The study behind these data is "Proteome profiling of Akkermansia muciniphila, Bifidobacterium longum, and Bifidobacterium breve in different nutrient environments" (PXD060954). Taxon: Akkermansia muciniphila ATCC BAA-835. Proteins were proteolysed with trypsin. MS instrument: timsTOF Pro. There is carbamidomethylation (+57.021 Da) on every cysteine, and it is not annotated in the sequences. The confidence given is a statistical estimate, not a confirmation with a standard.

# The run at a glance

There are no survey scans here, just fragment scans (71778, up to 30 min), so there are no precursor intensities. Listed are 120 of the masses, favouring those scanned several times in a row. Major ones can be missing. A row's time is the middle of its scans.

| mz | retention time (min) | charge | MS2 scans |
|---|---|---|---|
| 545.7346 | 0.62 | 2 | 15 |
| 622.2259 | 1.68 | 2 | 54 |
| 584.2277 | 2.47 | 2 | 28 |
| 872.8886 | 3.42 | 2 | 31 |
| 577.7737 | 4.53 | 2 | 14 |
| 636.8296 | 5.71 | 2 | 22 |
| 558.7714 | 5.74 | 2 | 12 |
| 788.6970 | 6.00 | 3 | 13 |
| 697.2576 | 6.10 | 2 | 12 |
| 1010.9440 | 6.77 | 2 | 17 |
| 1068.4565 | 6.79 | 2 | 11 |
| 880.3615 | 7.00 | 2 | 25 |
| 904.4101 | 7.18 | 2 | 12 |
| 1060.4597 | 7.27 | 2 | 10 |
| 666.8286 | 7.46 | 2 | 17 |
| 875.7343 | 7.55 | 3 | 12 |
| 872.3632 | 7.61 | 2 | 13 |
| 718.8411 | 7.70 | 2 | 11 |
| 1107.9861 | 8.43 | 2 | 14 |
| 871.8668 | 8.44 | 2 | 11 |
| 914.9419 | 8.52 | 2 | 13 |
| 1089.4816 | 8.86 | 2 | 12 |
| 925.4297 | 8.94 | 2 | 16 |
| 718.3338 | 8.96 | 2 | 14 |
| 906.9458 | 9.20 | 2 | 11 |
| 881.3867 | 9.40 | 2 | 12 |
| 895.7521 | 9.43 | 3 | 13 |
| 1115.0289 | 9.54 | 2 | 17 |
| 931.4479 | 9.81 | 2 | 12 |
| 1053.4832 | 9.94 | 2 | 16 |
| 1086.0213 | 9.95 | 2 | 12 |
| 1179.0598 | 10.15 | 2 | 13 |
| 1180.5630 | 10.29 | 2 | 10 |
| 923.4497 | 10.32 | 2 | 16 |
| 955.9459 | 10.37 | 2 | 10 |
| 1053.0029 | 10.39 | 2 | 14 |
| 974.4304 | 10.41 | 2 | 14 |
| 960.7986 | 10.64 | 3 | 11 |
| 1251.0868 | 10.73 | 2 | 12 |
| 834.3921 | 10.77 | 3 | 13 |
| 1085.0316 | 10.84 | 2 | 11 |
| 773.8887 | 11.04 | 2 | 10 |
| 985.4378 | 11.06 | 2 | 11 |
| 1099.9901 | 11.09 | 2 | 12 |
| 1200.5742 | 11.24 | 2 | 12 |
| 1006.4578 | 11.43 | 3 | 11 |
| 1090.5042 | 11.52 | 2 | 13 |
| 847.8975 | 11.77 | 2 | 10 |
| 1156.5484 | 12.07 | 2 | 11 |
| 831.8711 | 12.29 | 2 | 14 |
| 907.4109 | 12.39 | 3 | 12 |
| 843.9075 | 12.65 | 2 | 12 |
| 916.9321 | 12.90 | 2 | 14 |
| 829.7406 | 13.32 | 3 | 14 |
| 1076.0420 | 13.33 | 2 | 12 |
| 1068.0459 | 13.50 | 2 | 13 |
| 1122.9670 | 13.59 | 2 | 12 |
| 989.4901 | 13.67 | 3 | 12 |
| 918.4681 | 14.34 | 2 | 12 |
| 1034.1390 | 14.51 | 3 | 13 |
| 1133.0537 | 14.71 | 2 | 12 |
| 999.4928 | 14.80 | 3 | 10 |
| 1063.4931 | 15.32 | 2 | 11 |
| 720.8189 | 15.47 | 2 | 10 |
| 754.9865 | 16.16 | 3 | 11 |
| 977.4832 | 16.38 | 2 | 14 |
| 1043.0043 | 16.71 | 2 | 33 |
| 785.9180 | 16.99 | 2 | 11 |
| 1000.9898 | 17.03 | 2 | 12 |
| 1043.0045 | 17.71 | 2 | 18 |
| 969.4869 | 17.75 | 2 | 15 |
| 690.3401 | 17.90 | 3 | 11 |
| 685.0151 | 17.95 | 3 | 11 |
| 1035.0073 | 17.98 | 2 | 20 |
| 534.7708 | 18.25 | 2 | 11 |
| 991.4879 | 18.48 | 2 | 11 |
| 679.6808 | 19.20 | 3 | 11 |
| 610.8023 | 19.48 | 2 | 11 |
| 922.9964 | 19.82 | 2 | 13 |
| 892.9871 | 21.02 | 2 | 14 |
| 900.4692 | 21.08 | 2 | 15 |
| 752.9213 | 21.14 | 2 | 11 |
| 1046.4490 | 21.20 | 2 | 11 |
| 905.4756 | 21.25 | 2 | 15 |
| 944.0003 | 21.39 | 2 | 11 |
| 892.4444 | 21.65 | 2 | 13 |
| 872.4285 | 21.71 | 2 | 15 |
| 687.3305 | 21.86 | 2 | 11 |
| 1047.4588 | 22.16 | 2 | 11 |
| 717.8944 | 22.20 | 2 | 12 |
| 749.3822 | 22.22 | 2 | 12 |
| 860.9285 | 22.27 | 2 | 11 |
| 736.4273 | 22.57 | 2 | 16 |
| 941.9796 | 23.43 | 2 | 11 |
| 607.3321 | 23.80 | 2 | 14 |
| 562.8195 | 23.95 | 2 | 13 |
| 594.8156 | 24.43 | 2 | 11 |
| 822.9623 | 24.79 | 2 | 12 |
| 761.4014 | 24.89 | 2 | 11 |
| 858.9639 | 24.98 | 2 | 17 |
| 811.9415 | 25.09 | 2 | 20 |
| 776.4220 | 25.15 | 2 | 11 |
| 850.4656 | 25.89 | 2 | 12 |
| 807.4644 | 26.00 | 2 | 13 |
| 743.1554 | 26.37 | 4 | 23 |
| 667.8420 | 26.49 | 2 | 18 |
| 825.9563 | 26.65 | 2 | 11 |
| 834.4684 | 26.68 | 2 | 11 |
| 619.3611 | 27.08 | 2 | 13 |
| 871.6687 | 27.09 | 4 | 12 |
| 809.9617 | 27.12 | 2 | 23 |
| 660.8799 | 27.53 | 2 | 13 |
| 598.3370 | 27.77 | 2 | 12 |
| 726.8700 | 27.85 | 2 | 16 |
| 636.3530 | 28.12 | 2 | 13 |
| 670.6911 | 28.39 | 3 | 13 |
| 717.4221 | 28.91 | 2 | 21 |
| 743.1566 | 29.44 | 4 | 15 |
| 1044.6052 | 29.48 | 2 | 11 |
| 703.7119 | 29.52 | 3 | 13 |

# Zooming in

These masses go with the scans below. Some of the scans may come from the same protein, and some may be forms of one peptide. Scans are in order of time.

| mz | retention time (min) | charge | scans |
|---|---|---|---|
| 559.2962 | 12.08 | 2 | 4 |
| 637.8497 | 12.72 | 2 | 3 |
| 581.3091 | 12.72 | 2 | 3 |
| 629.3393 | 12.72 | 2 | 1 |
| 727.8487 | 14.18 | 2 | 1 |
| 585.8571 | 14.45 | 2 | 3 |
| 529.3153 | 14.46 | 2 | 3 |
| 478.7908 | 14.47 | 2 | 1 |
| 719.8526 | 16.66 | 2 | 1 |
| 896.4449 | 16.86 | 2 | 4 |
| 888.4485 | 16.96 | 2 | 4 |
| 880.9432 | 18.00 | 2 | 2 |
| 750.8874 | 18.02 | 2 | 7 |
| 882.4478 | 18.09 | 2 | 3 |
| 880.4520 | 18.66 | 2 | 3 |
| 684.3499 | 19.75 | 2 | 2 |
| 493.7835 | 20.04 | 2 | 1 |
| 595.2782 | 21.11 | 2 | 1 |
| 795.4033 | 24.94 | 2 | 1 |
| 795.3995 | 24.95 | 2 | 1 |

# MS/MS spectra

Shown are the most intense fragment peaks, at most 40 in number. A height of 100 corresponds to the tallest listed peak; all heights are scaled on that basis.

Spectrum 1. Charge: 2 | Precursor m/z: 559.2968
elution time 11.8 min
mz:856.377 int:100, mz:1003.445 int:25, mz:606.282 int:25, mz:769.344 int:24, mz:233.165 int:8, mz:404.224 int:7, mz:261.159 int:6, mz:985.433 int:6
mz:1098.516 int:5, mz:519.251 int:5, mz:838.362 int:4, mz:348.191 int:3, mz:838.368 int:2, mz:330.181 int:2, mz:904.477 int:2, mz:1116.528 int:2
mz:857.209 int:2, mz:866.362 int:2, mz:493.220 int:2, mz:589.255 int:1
Ranking: none found

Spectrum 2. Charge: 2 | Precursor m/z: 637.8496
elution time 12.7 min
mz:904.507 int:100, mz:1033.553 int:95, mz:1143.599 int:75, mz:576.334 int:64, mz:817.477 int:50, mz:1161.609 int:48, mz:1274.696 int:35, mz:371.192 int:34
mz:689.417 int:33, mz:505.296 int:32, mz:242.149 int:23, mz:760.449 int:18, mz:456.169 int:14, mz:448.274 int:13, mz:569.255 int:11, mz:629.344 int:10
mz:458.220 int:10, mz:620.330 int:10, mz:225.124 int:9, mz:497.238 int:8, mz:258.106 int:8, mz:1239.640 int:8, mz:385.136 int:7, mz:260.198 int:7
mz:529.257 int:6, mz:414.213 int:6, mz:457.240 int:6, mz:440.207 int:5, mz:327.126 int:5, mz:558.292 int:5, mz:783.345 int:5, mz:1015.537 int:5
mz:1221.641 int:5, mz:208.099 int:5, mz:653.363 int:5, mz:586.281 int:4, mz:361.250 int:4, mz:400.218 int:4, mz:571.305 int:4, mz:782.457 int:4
Ranking:
1. LQESGALAGSTLK: 0.99
Source protein: N-acetylglucosamine-6-phosphate deacetylase (Amuc_0948, B2UQP5)
Annotated peaks:
mz,ion
225.12,b2-NH3
242.15,b2
258.11,QE internal
260.20,y2
371.19,b3
448.27,y4
458.22,b4
497.24,b5-H2O
505.30,y5
569.26,b6-NH3
576.33,y6
586.28,b6
689.42,y7
760.45,y8
817.48,y9
904.51,y10
1015.54,y11-H2O
1033.55,y11
1143.60,y12-H2O
1161.61,y12
1274.70,parent

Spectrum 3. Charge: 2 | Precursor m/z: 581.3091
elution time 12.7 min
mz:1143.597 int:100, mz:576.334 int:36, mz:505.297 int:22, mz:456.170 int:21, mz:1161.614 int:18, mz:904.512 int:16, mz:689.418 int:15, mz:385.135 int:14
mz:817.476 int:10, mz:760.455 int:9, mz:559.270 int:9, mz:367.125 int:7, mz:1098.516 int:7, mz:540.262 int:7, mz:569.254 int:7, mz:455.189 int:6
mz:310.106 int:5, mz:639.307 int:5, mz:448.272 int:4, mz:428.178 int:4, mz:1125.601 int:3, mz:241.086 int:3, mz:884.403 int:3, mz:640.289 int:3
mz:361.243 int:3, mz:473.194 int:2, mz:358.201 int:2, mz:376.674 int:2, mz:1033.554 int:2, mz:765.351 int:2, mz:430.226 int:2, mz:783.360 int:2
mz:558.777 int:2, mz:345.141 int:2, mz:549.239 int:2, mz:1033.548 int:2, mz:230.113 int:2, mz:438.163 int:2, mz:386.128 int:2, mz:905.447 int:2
Relative to scan 2, this peptide measures about 113.08 Da lighter. Shared peaks include that scan's y4, y5, y6, y7, y8, y9, y10 and y11. Shifted by that mass: that scan's b4 to 345.14 (b3 here), b6 to 473.19 (b5 here).
Ranking:
1. QESGALAGSTLK: 0.99
Source protein: N-acetylglucosamine-6-phosphate deacetylase (Amuc_0948, B2UQP5)
Annotated peaks:
mz,ion
230.11,a2
241.09,b2-NH3
345.14,b3
361.24,y3
385.14,b4-NH3
448.27,y4
455.19,b5-H2O
456.17,b5-NH3
473.19,b5
505.30,y5
569.25,b6-NH3
576.33,y6
639.31,b7-H2O
640.29,b7-NH3
689.42,y7
760.46,y8
783.36,b9-H2O
817.48,y9
884.40,b10-H2O
904.51,y10
1033.55,y11
1161.61,parent

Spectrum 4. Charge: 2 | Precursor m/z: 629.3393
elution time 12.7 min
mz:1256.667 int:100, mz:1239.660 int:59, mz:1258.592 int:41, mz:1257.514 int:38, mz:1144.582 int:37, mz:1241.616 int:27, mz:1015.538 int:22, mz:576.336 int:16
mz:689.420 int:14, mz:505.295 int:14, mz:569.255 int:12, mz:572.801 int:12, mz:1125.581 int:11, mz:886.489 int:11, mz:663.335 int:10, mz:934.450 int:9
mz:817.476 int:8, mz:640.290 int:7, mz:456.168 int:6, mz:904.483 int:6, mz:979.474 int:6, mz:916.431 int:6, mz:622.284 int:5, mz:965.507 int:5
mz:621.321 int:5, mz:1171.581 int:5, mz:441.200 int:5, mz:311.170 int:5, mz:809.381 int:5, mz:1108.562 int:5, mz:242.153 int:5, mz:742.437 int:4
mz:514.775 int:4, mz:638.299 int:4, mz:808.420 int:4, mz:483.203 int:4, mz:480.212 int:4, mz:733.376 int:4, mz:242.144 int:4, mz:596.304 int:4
Ranking:
1. LQ[Ammonia-loss]ESGALAGSTLK: 0.40
2. something else: 0.60
Source protein: N-acetylglucosamine-6-phosphate deacetylase (Amuc_0948, B2UQP5), if the peptide is right
Annotated peaks:
mz,ion
441.20,b4
480.21,b5-H2O
505.30,y5
569.26,b6
572.80,y12++
576.34,y6
689.42,y7
742.44,y8-H2O
817.48,y9
886.49,y10-H2O
1015.54,y11-H2O
1144.58,y12

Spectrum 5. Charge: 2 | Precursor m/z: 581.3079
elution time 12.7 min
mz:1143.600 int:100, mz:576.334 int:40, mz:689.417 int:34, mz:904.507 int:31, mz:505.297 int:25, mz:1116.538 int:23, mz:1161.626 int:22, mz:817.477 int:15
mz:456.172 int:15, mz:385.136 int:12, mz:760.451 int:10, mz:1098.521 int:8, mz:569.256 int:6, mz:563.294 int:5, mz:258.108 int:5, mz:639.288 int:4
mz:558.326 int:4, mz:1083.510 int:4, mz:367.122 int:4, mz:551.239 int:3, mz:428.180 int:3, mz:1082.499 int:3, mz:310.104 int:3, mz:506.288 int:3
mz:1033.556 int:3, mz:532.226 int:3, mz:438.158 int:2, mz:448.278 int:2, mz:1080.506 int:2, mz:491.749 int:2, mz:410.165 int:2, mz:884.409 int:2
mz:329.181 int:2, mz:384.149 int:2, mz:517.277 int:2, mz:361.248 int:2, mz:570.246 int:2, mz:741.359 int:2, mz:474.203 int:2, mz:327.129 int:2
The same precursor as scan 3 and at about the same time. Recurring here: scan 3's y4, y5, y6, y7, y8, y9, y10 and y11.
Ranking:
1. QESGALAGSTLK: 0.99
Source protein: N-acetylglucosamine-6-phosphate deacetylase (Amuc_0948, B2UQP5)
Annotated peaks:
mz,ion
258.11,b2
327.13,b3-H2O
329.18,SGAL internal
361.25,y3
384.15,b4-H2O
385.14,b4-NH3
448.28,y4
456.17,b5-NH3
505.30,y5
517.28,y11++
558.33,y6-H2O
569.26,b6-NH3
576.33,y6
689.42,y7
760.45,y8
817.48,y9
884.41,b10-H2O
904.51,y10
1033.56,y11

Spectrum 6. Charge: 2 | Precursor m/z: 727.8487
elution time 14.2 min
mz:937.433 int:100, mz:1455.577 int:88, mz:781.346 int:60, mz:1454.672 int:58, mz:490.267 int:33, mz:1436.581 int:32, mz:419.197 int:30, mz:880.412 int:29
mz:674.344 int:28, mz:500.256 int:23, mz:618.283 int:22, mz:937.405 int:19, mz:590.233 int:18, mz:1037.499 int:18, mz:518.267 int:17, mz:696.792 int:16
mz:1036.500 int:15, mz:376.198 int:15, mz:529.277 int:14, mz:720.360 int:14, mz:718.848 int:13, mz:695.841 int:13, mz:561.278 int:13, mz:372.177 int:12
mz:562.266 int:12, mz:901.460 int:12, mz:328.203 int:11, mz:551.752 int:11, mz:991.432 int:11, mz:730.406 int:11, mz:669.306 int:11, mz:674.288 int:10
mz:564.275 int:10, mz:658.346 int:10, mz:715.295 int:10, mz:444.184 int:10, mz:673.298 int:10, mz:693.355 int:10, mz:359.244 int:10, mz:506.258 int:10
Ranking:
1. GM[Oxidation]LTVGVYEENAR: 0.90
Source protein: GCN5-related N-acetyltransferase (Amuc_0469, B2UNT7)
Annotated peaks:
mz,ion
419.20,b4
490.27,a5
500.26,b5-H2O
518.27,b5
618.28,y5
674.34,b7
718.85,parent-H2O++
781.35,y6
880.41,y7
937.43,y8
1036.50,y9
1037.50,y9 isotope

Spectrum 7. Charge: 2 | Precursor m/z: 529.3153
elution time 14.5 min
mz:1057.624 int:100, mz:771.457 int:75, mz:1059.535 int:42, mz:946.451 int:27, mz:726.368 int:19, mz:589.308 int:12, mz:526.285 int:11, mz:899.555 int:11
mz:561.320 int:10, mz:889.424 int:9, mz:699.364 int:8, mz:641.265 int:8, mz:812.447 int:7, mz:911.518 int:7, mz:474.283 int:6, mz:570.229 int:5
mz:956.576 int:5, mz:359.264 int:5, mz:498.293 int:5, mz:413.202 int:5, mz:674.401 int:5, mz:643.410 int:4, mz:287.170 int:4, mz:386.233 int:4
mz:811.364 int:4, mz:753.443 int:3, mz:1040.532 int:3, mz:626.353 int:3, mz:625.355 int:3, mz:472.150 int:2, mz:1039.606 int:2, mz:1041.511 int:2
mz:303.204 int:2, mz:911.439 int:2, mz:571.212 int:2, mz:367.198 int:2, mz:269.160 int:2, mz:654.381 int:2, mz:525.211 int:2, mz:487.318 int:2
Ranking:
1. TGKPLSDLVK: 0.99
Source protein: N-acetylglucosamine-6-phosphate deacetylase (Amuc_0948, B2UQP5)
Annotated peaks:
mz,ion
269.16,b3-H2O
287.17,b3
359.26,y3
367.20,b4-NH3
386.23,y7++
413.20,PLSD internal
526.29,PLSDL internal
561.32,y5
625.36,PLSDLV internal
674.40,y6
699.36,b7
753.44,y7-H2O
771.46,y7
812.45,b8
899.56,y8
911.52,b9
956.58,y9
1057.62,parent

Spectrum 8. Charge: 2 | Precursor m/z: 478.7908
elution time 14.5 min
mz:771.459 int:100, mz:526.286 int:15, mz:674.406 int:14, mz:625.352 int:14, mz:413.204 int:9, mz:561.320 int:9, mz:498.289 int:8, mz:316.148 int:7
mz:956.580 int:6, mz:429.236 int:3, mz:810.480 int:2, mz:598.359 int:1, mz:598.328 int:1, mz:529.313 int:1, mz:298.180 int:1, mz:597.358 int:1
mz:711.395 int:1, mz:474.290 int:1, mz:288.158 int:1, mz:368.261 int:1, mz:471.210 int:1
Against scan 7, the neutral mass is about 101.05 Da lighter. Shared peaks include scan 7's y5, y6 and y7. Moved by the same mass: scan 7's b7 to 598.33 (b6 here), b8 to 711.40 (b7 here), b9 to 810.48 (b8 here).
Ranking:
1. GKPLSDLVK: 0.99
Source protein: N-acetylglucosamine-6-phosphate deacetylase (Amuc_0948, B2UQP5)
Annotated peaks:
mz,ion
316.15,LSD internal
413.20,PLSD internal
429.24,LSDL internal
474.29,y4
526.29,PLSDL internal
561.32,y5
598.33,b6
625.35,PLSDLV internal
674.41,y6
711.40,b7
771.46,y7
810.48,b8
956.58,parent

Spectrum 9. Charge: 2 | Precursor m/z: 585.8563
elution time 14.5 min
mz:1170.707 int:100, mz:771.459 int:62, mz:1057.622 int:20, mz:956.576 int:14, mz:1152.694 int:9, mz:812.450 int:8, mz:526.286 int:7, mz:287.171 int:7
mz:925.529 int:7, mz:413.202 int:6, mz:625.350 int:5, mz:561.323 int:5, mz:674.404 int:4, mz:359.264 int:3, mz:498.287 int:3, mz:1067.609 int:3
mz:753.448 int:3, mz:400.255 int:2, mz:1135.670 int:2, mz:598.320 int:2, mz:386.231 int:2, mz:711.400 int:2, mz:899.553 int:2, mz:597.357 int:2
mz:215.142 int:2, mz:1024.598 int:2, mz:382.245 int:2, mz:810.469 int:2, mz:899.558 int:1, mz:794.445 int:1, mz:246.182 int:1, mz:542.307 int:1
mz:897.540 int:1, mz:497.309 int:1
Against scan 7, this peptide measures about 113.08 Da heavier. Recurring here: that scan's y3, y5, y6, y7, y7++, y8 and y9. Moved by the same mass: scan 7's b3 to 400.26 (b4 here), b7 to 812.45 (b8 here), b8 to 925.53 (b9 here), b9 to 1024.60 (b10 here).
Ranking:
1. LTGKPLSDLVK: 0.99
Source protein: N-acetylglucosamine-6-phosphate deacetylase (Amuc_0948, B2UQP5)
Annotated peaks:
mz,ion
215.14,b2
246.18,y2
287.17,TGK internal
359.26,y3
382.25,b4-H2O
386.23,y7++
400.26,b4
413.20,PLSD internal
497.31,b5
526.29,PLSDL internal
561.32,y5
625.35,PLSDLV internal
674.40,y6
753.45,y7-H2O
771.46,y7
794.45,b8-H2O
812.45,b8
897.54,a9
899.56,y8
925.53,b9
956.58,y9
1024.60,b10
1057.62,y10
1170.71,parent

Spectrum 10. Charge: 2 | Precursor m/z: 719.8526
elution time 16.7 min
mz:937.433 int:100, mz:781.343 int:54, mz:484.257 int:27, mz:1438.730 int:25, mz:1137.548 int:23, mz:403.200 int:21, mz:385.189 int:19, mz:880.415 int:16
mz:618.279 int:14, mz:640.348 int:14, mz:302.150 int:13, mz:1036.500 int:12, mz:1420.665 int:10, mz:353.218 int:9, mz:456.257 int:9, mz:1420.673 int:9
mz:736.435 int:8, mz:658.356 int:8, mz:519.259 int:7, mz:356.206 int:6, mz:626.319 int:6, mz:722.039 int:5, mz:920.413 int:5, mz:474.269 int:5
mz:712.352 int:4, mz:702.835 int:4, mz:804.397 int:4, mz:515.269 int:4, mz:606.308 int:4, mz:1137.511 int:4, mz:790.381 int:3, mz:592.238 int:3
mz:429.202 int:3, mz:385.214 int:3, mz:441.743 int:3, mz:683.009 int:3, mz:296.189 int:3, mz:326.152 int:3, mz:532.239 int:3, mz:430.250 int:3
Compared with scan 6, this peptide measures about 15.99 Da lighter. The peaks in common include scan 6's y5, y6, y7, y8 and y9. Moved by the same mass: that scan's b4 to 403.20, b7 to 658.36.
Ranking:
1. GMLTVGVYEENAR: 0.99
Source protein: GCN5-related N-acetyltransferase (Amuc_0469, B2UNT7)
Annotated peaks:
mz,ion
302.15,b3
385.19,b4-H2O
403.20,b4
484.26,b5-H2O
618.28,y5
640.35,b7-H2O
658.36,b7
781.34,y6
880.42,y7
920.41,y8-NH3
937.43,y8
1036.50,y9
1137.55,y10

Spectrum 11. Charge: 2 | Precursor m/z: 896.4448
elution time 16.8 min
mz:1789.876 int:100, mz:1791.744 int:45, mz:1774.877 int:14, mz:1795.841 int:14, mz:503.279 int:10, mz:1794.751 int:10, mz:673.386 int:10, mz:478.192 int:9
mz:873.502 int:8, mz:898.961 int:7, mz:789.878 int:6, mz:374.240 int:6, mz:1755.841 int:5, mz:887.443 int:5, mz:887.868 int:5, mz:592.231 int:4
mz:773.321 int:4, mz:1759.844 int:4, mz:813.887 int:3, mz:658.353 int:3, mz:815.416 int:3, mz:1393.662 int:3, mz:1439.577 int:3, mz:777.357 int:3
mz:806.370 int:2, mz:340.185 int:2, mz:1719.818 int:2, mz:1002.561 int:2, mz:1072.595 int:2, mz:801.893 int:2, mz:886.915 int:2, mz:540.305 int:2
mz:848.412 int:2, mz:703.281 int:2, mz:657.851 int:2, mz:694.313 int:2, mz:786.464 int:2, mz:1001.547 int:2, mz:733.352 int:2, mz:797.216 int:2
Ranking:
1. ATSW[Dioxidation]NQAQSLGLEGLGK: 0.85
2. something else: 0.15
Source protein: N-acetylglucosamine-6-phosphate deacetylase (Amuc_0948, B2UQP5)
Annotated peaks:
mz,ion
374.24,y4
478.19,b4
503.28,y5
592.23,b5
657.85,y13++
673.39,y7
773.32,b7-H2O
786.46,y8
801.89,y15-NH3++
873.50,y9
887.44,parent-H2O++
1001.55,y10
1072.60,y11

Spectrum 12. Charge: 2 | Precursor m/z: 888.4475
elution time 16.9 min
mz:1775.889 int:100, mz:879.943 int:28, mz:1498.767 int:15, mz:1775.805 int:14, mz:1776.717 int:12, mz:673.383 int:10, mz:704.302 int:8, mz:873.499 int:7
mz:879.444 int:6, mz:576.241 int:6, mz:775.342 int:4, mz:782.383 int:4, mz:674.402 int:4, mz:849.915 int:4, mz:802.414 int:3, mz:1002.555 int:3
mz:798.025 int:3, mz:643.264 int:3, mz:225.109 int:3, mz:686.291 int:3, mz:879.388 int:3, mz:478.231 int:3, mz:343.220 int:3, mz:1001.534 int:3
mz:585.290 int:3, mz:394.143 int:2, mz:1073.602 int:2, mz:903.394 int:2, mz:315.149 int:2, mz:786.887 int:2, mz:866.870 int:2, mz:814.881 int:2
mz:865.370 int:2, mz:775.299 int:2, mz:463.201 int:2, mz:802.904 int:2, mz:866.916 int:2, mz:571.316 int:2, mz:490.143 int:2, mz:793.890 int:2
Ranking:
1. ATSW[Oxidation]NQAQSLGLEGLGK: 0.40
2. something else: 0.60
Source protein: N-acetylglucosamine-6-phosphate deacetylase (Amuc_0948, B2UQP5), if the peptide is right
Annotated peaks:
mz,ion
576.24,b5
673.38,y7
686.29,b6-H2O
704.30,b6
775.34,b7
793.89,y15-NH3++
802.41,y15++
873.50,y9
879.44,parent-H2O++
879.94,parent-NH3++
903.39,b8
1498.77,y14-H2O
1775.89,parent

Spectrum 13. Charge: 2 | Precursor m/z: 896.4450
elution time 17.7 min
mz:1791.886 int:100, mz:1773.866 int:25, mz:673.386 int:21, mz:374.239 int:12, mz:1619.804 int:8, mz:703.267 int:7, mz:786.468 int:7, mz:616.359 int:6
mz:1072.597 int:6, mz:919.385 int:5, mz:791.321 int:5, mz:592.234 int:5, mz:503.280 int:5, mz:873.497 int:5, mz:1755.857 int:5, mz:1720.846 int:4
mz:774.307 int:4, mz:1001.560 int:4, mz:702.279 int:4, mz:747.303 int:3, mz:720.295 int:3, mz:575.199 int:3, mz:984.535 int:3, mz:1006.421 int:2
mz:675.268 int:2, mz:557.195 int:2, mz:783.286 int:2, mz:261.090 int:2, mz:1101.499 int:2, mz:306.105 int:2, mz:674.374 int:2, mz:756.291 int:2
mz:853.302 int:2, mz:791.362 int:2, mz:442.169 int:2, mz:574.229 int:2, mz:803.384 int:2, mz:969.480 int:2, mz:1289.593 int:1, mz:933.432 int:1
The same precursor as scan 11. The peaks in common include scan 11's b5, y4, y5, y7, y8, y9, y10 and y11.
Ranking:
1. ATSW[Dioxidation]NQAQSLGLEGLGK: 0.85
2. something else: 0.15
Source protein: N-acetylglucosamine-6-phosphate deacetylase (Amuc_0948, B2UQP5)
Annotated peaks:
mz,ion
306.11,SW[Dioxidation] internal
374.24,y4
503.28,y5
574.23,b5-H2O
575.20,b5-NH3
592.23,b5
616.36,y6
673.39,y7
702.28,b6-H2O
703.27,b6-NH3
720.30,b6
774.31,b7-NH3
786.47,y8
791.32,b7
873.50,y9
919.39,b8
984.54,y10-NH3
1001.56,y10
1006.42,b9
1072.60,y11
1101.50,b10-H2O
1289.59,b12
1619.80,y15
1720.85,y16
1791.89,parent

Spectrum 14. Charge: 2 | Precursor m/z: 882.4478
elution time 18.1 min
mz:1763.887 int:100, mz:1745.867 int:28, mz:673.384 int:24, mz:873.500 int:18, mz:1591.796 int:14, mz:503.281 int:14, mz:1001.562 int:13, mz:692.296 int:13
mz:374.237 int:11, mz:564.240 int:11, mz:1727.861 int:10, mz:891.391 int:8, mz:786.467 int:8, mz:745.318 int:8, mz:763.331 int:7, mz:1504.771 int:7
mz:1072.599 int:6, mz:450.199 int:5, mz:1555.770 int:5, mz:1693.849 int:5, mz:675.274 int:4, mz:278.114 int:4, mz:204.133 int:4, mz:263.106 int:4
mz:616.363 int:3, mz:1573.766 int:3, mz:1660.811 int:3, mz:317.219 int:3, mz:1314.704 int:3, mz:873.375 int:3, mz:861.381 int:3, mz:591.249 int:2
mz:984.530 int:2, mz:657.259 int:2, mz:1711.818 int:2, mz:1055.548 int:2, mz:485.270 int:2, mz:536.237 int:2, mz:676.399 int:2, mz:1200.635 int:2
Against scan 11, this peptide measures about 27.99 Da lighter. Recurring here: scan 11's y4, y5, y7, y8, y9, y10 and y11. Moved by the same mass: that scan's b4 to 450.20, b5 to 564.24.
Ranking:
1. ATSW[Trp->Kynurenin]NQAQSLGLEGLGK: 0.90
Source protein: N-acetylglucosamine-6-phosphate deacetylase (Amuc_0948, B2UQP5)
Annotated peaks:
mz,ion
204.13,y2
278.11,SW[Trp->Kynurenin] internal
317.22,y3
374.24,y4
450.20,b4
485.27,y5-H2O
503.28,y5
564.24,b5
616.36,y6
673.38,y7
675.27,b6-NH3
692.30,b6
745.32,b7-H2O
763.33,b7
786.47,y8
873.38,b8-H2O
873.50,y9
891.39,b8
984.53,y10-NH3
1001.56,y10
1072.60,y11
1314.70,y13
1504.77,y14
1591.80,y15
1763.89,parent

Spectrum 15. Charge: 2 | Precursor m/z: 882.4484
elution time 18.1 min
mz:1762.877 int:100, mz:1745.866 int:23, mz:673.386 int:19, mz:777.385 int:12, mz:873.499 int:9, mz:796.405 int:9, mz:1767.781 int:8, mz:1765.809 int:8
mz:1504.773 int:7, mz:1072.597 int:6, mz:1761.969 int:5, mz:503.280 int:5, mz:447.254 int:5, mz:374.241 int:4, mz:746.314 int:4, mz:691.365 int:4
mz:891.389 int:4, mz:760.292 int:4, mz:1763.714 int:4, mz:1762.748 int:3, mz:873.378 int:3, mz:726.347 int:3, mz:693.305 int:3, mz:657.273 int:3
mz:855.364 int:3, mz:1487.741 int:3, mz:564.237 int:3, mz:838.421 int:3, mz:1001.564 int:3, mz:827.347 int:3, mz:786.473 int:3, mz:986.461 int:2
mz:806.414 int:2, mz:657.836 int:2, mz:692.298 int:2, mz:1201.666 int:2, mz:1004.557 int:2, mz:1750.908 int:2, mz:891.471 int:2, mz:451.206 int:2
Same precursor as scan 14 and at about the same time. The peaks in common include that scan's y4, y5, y7, y8, y9, y10, y11 and y14.
Ranking:
1. ATSW[Trp->Kynurenin]NQAQSLGLEGLGK: 0.85
2. something else: 0.15
Source protein: N-acetylglucosamine-6-phosphate deacetylase (Amuc_0948, B2UQP5)
Annotated peaks:
mz,ion
374.24,y4
503.28,y5
564.24,b5
673.39,y7
692.30,b6
746.31,b7-NH3
786.47,y8
796.41,y15++
838.42,y16-NH3++
873.38,b8-H2O
873.50,y9
891.39,b8
1001.56,y10
1072.60,y11
1487.74,y14-NH3
1504.77,y14

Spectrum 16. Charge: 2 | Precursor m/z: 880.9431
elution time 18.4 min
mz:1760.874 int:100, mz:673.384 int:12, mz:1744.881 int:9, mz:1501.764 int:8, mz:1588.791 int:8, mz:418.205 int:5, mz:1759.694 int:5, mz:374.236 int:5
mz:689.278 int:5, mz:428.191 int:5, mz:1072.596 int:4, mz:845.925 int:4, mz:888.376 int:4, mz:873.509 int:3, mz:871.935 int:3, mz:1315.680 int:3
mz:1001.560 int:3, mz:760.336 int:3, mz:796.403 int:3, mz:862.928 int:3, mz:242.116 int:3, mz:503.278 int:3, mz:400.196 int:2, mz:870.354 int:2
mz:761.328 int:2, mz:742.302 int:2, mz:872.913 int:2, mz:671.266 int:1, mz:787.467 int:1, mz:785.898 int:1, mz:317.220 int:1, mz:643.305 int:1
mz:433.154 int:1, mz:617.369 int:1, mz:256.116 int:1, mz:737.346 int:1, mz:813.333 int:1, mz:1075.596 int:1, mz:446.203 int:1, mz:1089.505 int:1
Against scan 14, this peptide measures about 3.01 Da lighter. Recurring here: that scan's y3, y4, y5, y7, y9, y10 and y11. Moved by the same mass: scan 14's b6 to 689.28, b7 to 760.34, b8 to 888.38, y14 to 1501.76, y15 to 1588.79.
Ranking:
1. ATSWN[Deamidated]QAQSLGLEGLGK: 0.85
2. ATSWNQ[Deamidated]AQSLGLEGLGK: 0.10
Too few site-determining ions to place the modification firmly.
Source protein: N-acetylglucosamine-6-phosphate deacetylase (Amuc_0948, B2UQP5)
Annotated peaks (top candidate):
mz,ion
242.12,b3-H2O
317.22,y3
374.24,y4
418.21,a4
428.19,b4-H2O
446.20,b4
503.28,y5
671.27,b6-H2O
673.38,y7
689.28,b6
742.30,b7-H2O
760.34,b7
785.90,y15-H2O++
871.94,parent-H2O++
873.51,y9
888.38,b8
1001.56,y10
1072.60,y11
1315.68,y13
1501.76,y14
1588.79,y15
1760.87,parent

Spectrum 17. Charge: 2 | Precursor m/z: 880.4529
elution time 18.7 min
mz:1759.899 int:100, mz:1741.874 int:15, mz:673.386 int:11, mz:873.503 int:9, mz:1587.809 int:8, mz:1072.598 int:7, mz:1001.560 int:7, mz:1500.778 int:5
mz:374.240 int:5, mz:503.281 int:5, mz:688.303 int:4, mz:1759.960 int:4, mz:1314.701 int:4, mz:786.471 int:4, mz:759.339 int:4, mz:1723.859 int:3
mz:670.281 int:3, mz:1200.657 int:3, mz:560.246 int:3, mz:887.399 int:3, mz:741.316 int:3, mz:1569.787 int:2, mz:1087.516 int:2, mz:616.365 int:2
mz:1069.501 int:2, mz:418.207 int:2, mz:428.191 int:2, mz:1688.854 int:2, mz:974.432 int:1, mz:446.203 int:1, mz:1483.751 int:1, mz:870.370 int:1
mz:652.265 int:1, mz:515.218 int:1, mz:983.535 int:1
Compared with scan 16, this peptide measures about 0.98 Da lighter. Shared peaks include scan 16's b4, y4, y5, y7, y9, y10 and y11. Moved by the same mass: that scan's b6 to 688.30, b7 to 759.34, b8 to 887.40, y13 to 1314.70, y14 to 1500.78.
Ranking:
1. ATSWNQAQSLGLEGLGK: 0.99
Source protein: N-acetylglucosamine-6-phosphate deacetylase (Amuc_0948, B2UQP5)
Annotated peaks:
mz,ion
374.24,y4
418.21,a4
428.19,b4-H2O
446.20,b4
503.28,y5
560.25,b5
616.37,y6
673.39,y7
688.30,b6
759.34,b7
786.47,y8
870.37,b8-NH3
873.50,y9
887.40,b8
974.43,b9
1001.56,y10
1069.50,b10-H2O
1072.60,y11
1087.52,b10
1200.66,y12
1314.70,y13
1483.75,y14-NH3
1500.78,y14
1569.79,y15-H2O
1587.81,y15
1688.85,y16
1759.90,parent

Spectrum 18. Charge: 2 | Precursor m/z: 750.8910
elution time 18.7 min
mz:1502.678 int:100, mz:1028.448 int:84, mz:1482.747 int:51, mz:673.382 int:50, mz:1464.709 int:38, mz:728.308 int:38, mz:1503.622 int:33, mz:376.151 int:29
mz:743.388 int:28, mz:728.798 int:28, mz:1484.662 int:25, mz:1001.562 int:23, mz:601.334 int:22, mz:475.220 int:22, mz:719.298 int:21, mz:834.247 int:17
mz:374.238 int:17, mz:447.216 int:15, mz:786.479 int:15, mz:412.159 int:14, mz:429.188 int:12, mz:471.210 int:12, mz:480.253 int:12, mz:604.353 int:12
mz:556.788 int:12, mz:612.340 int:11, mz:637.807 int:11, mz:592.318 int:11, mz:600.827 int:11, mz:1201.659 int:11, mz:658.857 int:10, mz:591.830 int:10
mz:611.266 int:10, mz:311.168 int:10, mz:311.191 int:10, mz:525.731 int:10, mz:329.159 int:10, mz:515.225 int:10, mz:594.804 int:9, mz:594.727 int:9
Compared with scan 17, the neutral mass is about 259.12 Da lighter. Recurring here: that scan's y4, y7, y8 and y10. Moved by the same mass: that scan's b6 to 429.19 (b3 here).
Ranking:
1. WNQAQSLGLEGLGK: 0.90
Source protein: N-acetylglucosamine-6-phosphate deacetylase (Amuc_0948, B2UQP5)
Annotated peaks:
mz,ion
374.24,y4
412.16,b3-NH3
429.19,b3
591.83,y12-H2O++
592.32,y12-NH3++
600.83,y12++
611.27,b5-NH3
673.38,y7
786.48,y8
1001.56,y10

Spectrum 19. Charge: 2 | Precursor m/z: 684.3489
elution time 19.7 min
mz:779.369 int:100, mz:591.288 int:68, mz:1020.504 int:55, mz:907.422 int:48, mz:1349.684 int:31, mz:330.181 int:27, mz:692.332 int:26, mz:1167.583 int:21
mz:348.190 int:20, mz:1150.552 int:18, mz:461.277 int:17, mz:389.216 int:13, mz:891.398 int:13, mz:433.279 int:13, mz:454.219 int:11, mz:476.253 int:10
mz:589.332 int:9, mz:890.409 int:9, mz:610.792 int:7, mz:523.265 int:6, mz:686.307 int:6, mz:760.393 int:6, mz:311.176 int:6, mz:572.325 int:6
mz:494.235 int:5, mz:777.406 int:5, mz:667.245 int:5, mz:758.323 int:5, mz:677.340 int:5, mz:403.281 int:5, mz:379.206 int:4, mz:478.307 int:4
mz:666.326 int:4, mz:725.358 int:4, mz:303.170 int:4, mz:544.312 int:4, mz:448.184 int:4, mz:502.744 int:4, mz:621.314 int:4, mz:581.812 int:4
Ranking:
1. ISFLQSTPDFGR: 0.99
Source protein: Fucosyltransferase C-terminal domain-containing protein (Amuc_0760, B2UQ61)
Annotated peaks:
mz,ion
330.18,b3-H2O
348.19,b3
379.21,y3
389.22,FLQ internal
433.28,a4
454.22,y8++
461.28,b4
494.24,y4
589.33,b5
591.29,y5
692.33,y6
760.39,b7-NH3
777.41,b7
779.37,y7
890.41,y8-NH3
907.42,y8
1020.50,y9
1150.55,y10-NH3
1167.58,y10

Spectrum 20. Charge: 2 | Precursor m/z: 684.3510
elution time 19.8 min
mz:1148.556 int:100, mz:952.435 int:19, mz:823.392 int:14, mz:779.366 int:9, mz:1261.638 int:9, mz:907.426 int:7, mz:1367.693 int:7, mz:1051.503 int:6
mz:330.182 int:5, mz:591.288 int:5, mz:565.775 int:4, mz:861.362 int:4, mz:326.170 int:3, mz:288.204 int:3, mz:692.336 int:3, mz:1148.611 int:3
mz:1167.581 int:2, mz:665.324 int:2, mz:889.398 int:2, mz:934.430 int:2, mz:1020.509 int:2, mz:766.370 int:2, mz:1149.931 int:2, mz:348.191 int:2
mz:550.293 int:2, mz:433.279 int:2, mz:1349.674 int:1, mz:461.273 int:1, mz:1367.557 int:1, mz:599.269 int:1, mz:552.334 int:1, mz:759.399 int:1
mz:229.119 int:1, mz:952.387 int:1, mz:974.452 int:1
Same precursor as scan 19 and at about the same time. The peaks in common include that scan's b3, b4, y5, y6, y7, y8, y9 and y10.
Ranking:
1. ISFLQSTPDFGR: 0.99
Source protein: Fucosyltransferase C-terminal domain-containing protein (Amuc_0760, B2UQ61)
Annotated peaks:
mz,ion
330.18,b3-H2O
348.19,b3
433.28,a4
461.27,b4
591.29,y5
692.34,y6
759.40,b7-H2O
779.37,y7
907.43,y8
1020.51,y9
1167.58,y10
1367.69,parent

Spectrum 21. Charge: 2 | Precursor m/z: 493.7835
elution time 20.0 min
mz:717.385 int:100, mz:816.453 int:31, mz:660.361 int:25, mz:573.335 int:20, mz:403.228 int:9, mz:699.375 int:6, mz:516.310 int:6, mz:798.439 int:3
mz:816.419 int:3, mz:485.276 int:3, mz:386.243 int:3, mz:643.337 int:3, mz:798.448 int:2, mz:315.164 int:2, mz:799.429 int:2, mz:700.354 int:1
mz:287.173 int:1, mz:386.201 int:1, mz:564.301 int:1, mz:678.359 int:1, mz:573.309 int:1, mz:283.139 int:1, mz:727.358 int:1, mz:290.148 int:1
Ranking:
1. GLVGSGLLDR: 0.99
Source protein: N-acetylglucosamine-6-phosphate deacetylase (Amuc_0948, B2UQP5)
Annotated peaks:
mz,ion
287.17,y5++
290.15,y2
315.16,GSGL internal
386.20,y3-NH3
403.23,y3
485.28,parent-NH3++
516.31,y4
573.34,y5
643.34,y6-NH3
660.36,y6
699.38,y7-H2O
700.35,y7-NH3
717.39,y7
798.45,y8-H2O
799.43,y8-NH3
816.45,y8

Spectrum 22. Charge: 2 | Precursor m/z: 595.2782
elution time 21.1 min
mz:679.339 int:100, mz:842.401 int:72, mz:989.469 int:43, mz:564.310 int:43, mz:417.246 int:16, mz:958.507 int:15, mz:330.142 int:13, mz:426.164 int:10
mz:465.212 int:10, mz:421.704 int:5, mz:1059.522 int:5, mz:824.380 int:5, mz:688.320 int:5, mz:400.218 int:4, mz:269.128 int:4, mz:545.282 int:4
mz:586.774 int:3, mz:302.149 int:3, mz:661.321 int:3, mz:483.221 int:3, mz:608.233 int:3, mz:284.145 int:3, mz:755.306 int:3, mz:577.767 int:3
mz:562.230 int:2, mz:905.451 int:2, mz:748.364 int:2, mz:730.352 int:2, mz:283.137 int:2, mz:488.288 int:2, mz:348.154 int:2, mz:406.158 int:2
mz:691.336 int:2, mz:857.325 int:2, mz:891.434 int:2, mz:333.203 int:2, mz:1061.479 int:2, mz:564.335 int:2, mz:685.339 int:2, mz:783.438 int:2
Ranking:
1. EAFYDFLER: 0.99
Source protein: Fucosyltransferase C-terminal domain-containing protein (Amuc_0760, B2UQ61)
Annotated peaks:
mz,ion
330.14,b3-H2O
348.15,b3
400.22,y3-NH3
417.25,y3
421.70,y6++
426.16,FYD internal
564.31,y4
608.23,b5-H2O
679.34,y5
755.31,b6-H2O
842.40,y6
989.47,y7

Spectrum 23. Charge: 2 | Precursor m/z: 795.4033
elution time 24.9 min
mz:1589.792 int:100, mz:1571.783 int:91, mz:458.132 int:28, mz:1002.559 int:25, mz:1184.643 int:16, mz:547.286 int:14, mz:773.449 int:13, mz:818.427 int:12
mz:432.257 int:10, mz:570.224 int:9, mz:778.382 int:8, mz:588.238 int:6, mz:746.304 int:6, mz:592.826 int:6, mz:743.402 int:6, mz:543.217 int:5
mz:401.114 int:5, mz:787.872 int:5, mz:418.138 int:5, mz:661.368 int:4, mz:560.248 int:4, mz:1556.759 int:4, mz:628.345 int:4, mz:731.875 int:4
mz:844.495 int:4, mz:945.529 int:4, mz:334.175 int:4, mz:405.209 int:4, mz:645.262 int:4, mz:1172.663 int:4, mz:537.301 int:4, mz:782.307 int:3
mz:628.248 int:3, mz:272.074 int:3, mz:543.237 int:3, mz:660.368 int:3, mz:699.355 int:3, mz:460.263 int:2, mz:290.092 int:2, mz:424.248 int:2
Ranking:
1. QCEGIGTALLDWVK: 0.99
Source protein: GCN5-related N-acetyltransferase (Amuc_0469, B2UNT7)
Annotated peaks:
mz,ion
272.07,b2-NH3
401.11,b3-NH3
418.14,b3
432.26,y3
458.13,b4-NH3
547.29,y4
560.25,a5
570.22,b5-H2O
588.24,b5
628.25,b6-NH3
645.26,b6
660.37,y5
746.30,b7
773.45,y6
844.50,y7
945.53,y8
1002.56,y9
1172.66,y11
1589.79,parent

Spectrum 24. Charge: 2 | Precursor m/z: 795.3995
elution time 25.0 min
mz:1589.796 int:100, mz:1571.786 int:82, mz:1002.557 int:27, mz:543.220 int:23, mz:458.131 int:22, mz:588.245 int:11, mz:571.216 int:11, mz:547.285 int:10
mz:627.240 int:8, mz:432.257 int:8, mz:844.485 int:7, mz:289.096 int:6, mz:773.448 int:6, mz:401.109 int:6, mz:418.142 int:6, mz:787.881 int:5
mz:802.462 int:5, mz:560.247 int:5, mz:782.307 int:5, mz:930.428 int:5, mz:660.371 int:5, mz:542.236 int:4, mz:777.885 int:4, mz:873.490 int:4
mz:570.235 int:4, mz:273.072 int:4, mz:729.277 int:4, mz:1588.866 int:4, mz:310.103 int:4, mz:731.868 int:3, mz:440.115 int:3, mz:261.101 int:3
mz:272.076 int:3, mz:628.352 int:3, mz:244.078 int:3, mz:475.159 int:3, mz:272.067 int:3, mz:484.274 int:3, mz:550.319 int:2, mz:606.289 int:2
Same precursor as scan 23 and at about the same time. Recurring here: that scan's b3, b5, y3, y4, y5, y6, y7 and y9.
Ranking:
1. QCEGIGTALLDWVK: 0.99
Source protein: GCN5-related N-acetyltransferase (Amuc_0469, B2UNT7)
Annotated peaks:
mz,ion
261.10,a2
272.07,b2-NH3
289.10,b2
401.11,b3-NH3
418.14,b3
432.26,y3
458.13,b4-NH3
475.16,b4
547.29,y4
560.25,a5
570.24,b5-H2O
571.22,b5-NH3
588.25,b5
660.37,y5
729.28,b7-NH3
773.45,y6
844.49,y7
930.43,b9
1002.56,y9
1589.80,parent

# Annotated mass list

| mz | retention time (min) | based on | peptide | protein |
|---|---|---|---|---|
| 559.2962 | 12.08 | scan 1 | not assigned | - |
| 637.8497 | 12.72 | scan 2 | LQESGALAGSTLK | N-acetylglucosamine-6-phosphate deacetylase (B2UQP5) |
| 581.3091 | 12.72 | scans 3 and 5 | QESGALAGSTLK | N-acetylglucosamine-6-phosphate deacetylase (B2UQP5) |
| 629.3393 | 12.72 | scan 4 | LQ[Ammonia-loss]ESGALAGSTLK (only a guess) | N-acetylglucosamine-6-phosphate deacetylase (B2UQP5), if the peptide is right |
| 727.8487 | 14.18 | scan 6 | GM[Oxidation]LTVGVYEENAR | GCN5-related N-acetyltransferase (B2UNT7) |
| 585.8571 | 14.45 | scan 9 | LTGKPLSDLVK | N-acetylglucosamine-6-phosphate deacetylase (B2UQP5) |
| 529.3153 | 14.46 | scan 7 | TGKPLSDLVK | N-acetylglucosamine-6-phosphate deacetylase (B2UQP5) |
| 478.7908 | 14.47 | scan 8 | GKPLSDLVK | N-acetylglucosamine-6-phosphate deacetylase (B2UQP5) |
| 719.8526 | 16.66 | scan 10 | GMLTVGVYEENAR | GCN5-related N-acetyltransferase (B2UNT7) |
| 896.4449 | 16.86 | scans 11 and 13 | ATSW[Dioxidation]NQAQSLGLEGLGK | N-acetylglucosamine-6-phosphate deacetylase (B2UQP5) |
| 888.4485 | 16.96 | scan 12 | ATSW[Oxidation]NQAQSLGLEGLGK (only a guess) | N-acetylglucosamine-6-phosphate deacetylase (B2UQP5), if the peptide is right |
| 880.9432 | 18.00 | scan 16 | ATSWN[Deamidated]QAQSLGLEGLGK (site uncertain) | N-acetylglucosamine-6-phosphate deacetylase (B2UQP5) |
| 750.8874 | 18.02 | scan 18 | WNQAQSLGLEGLGK | N-acetylglucosamine-6-phosphate deacetylase (B2UQP5) |
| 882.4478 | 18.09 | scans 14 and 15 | ATSW[Trp->Kynurenin]NQAQSLGLEGLGK | N-acetylglucosamine-6-phosphate deacetylase (B2UQP5) |
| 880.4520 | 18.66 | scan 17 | ATSWNQAQSLGLEGLGK | N-acetylglucosamine-6-phosphate deacetylase (B2UQP5) |
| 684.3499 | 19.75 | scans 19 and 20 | ISFLQSTPDFGR | Fucosyltransferase C-terminal domain-containing protein (B2UQ61) |
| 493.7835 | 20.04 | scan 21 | GLVGSGLLDR | N-acetylglucosamine-6-phosphate deacetylase (B2UQP5) |
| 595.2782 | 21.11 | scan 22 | EAFYDFLER | Fucosyltransferase C-terminal domain-containing protein (B2UQ61) |
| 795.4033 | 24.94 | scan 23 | QCEGIGTALLDWVK | GCN5-related N-acetyltransferase (B2UNT7) |
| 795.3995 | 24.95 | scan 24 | QCEGIGTALLDWVK | GCN5-related N-acetyltransferase (B2UNT7) |

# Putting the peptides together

- Scans 2, 3, 5, 7, 8, 9, 11, 13, 14, 15, 16, 17, 18 and 21: 8 peptides of N-acetylglucosamine-6-phosphate deacetylase (Amuc_0948, B2UQP5). These scans cover residues 229-238, 301-313 and 324-351 of its 382 residues. Scans 4 and 12 may belong here too.
- Scans 6, 10, 23 and 24: 2 peptides of GCN5-related N-acetyltransferase (Amuc_0469, B2UNT7). These scans cover residues 82-95 and 100-112 of its 147 residues.
- Scans 19, 20 and 22: 2 peptides of Fucosyltransferase C-terminal domain-containing protein (Amuc_0760, B2UQ61). These scans cover residues 6-17 and 51-59 of its 332 residues.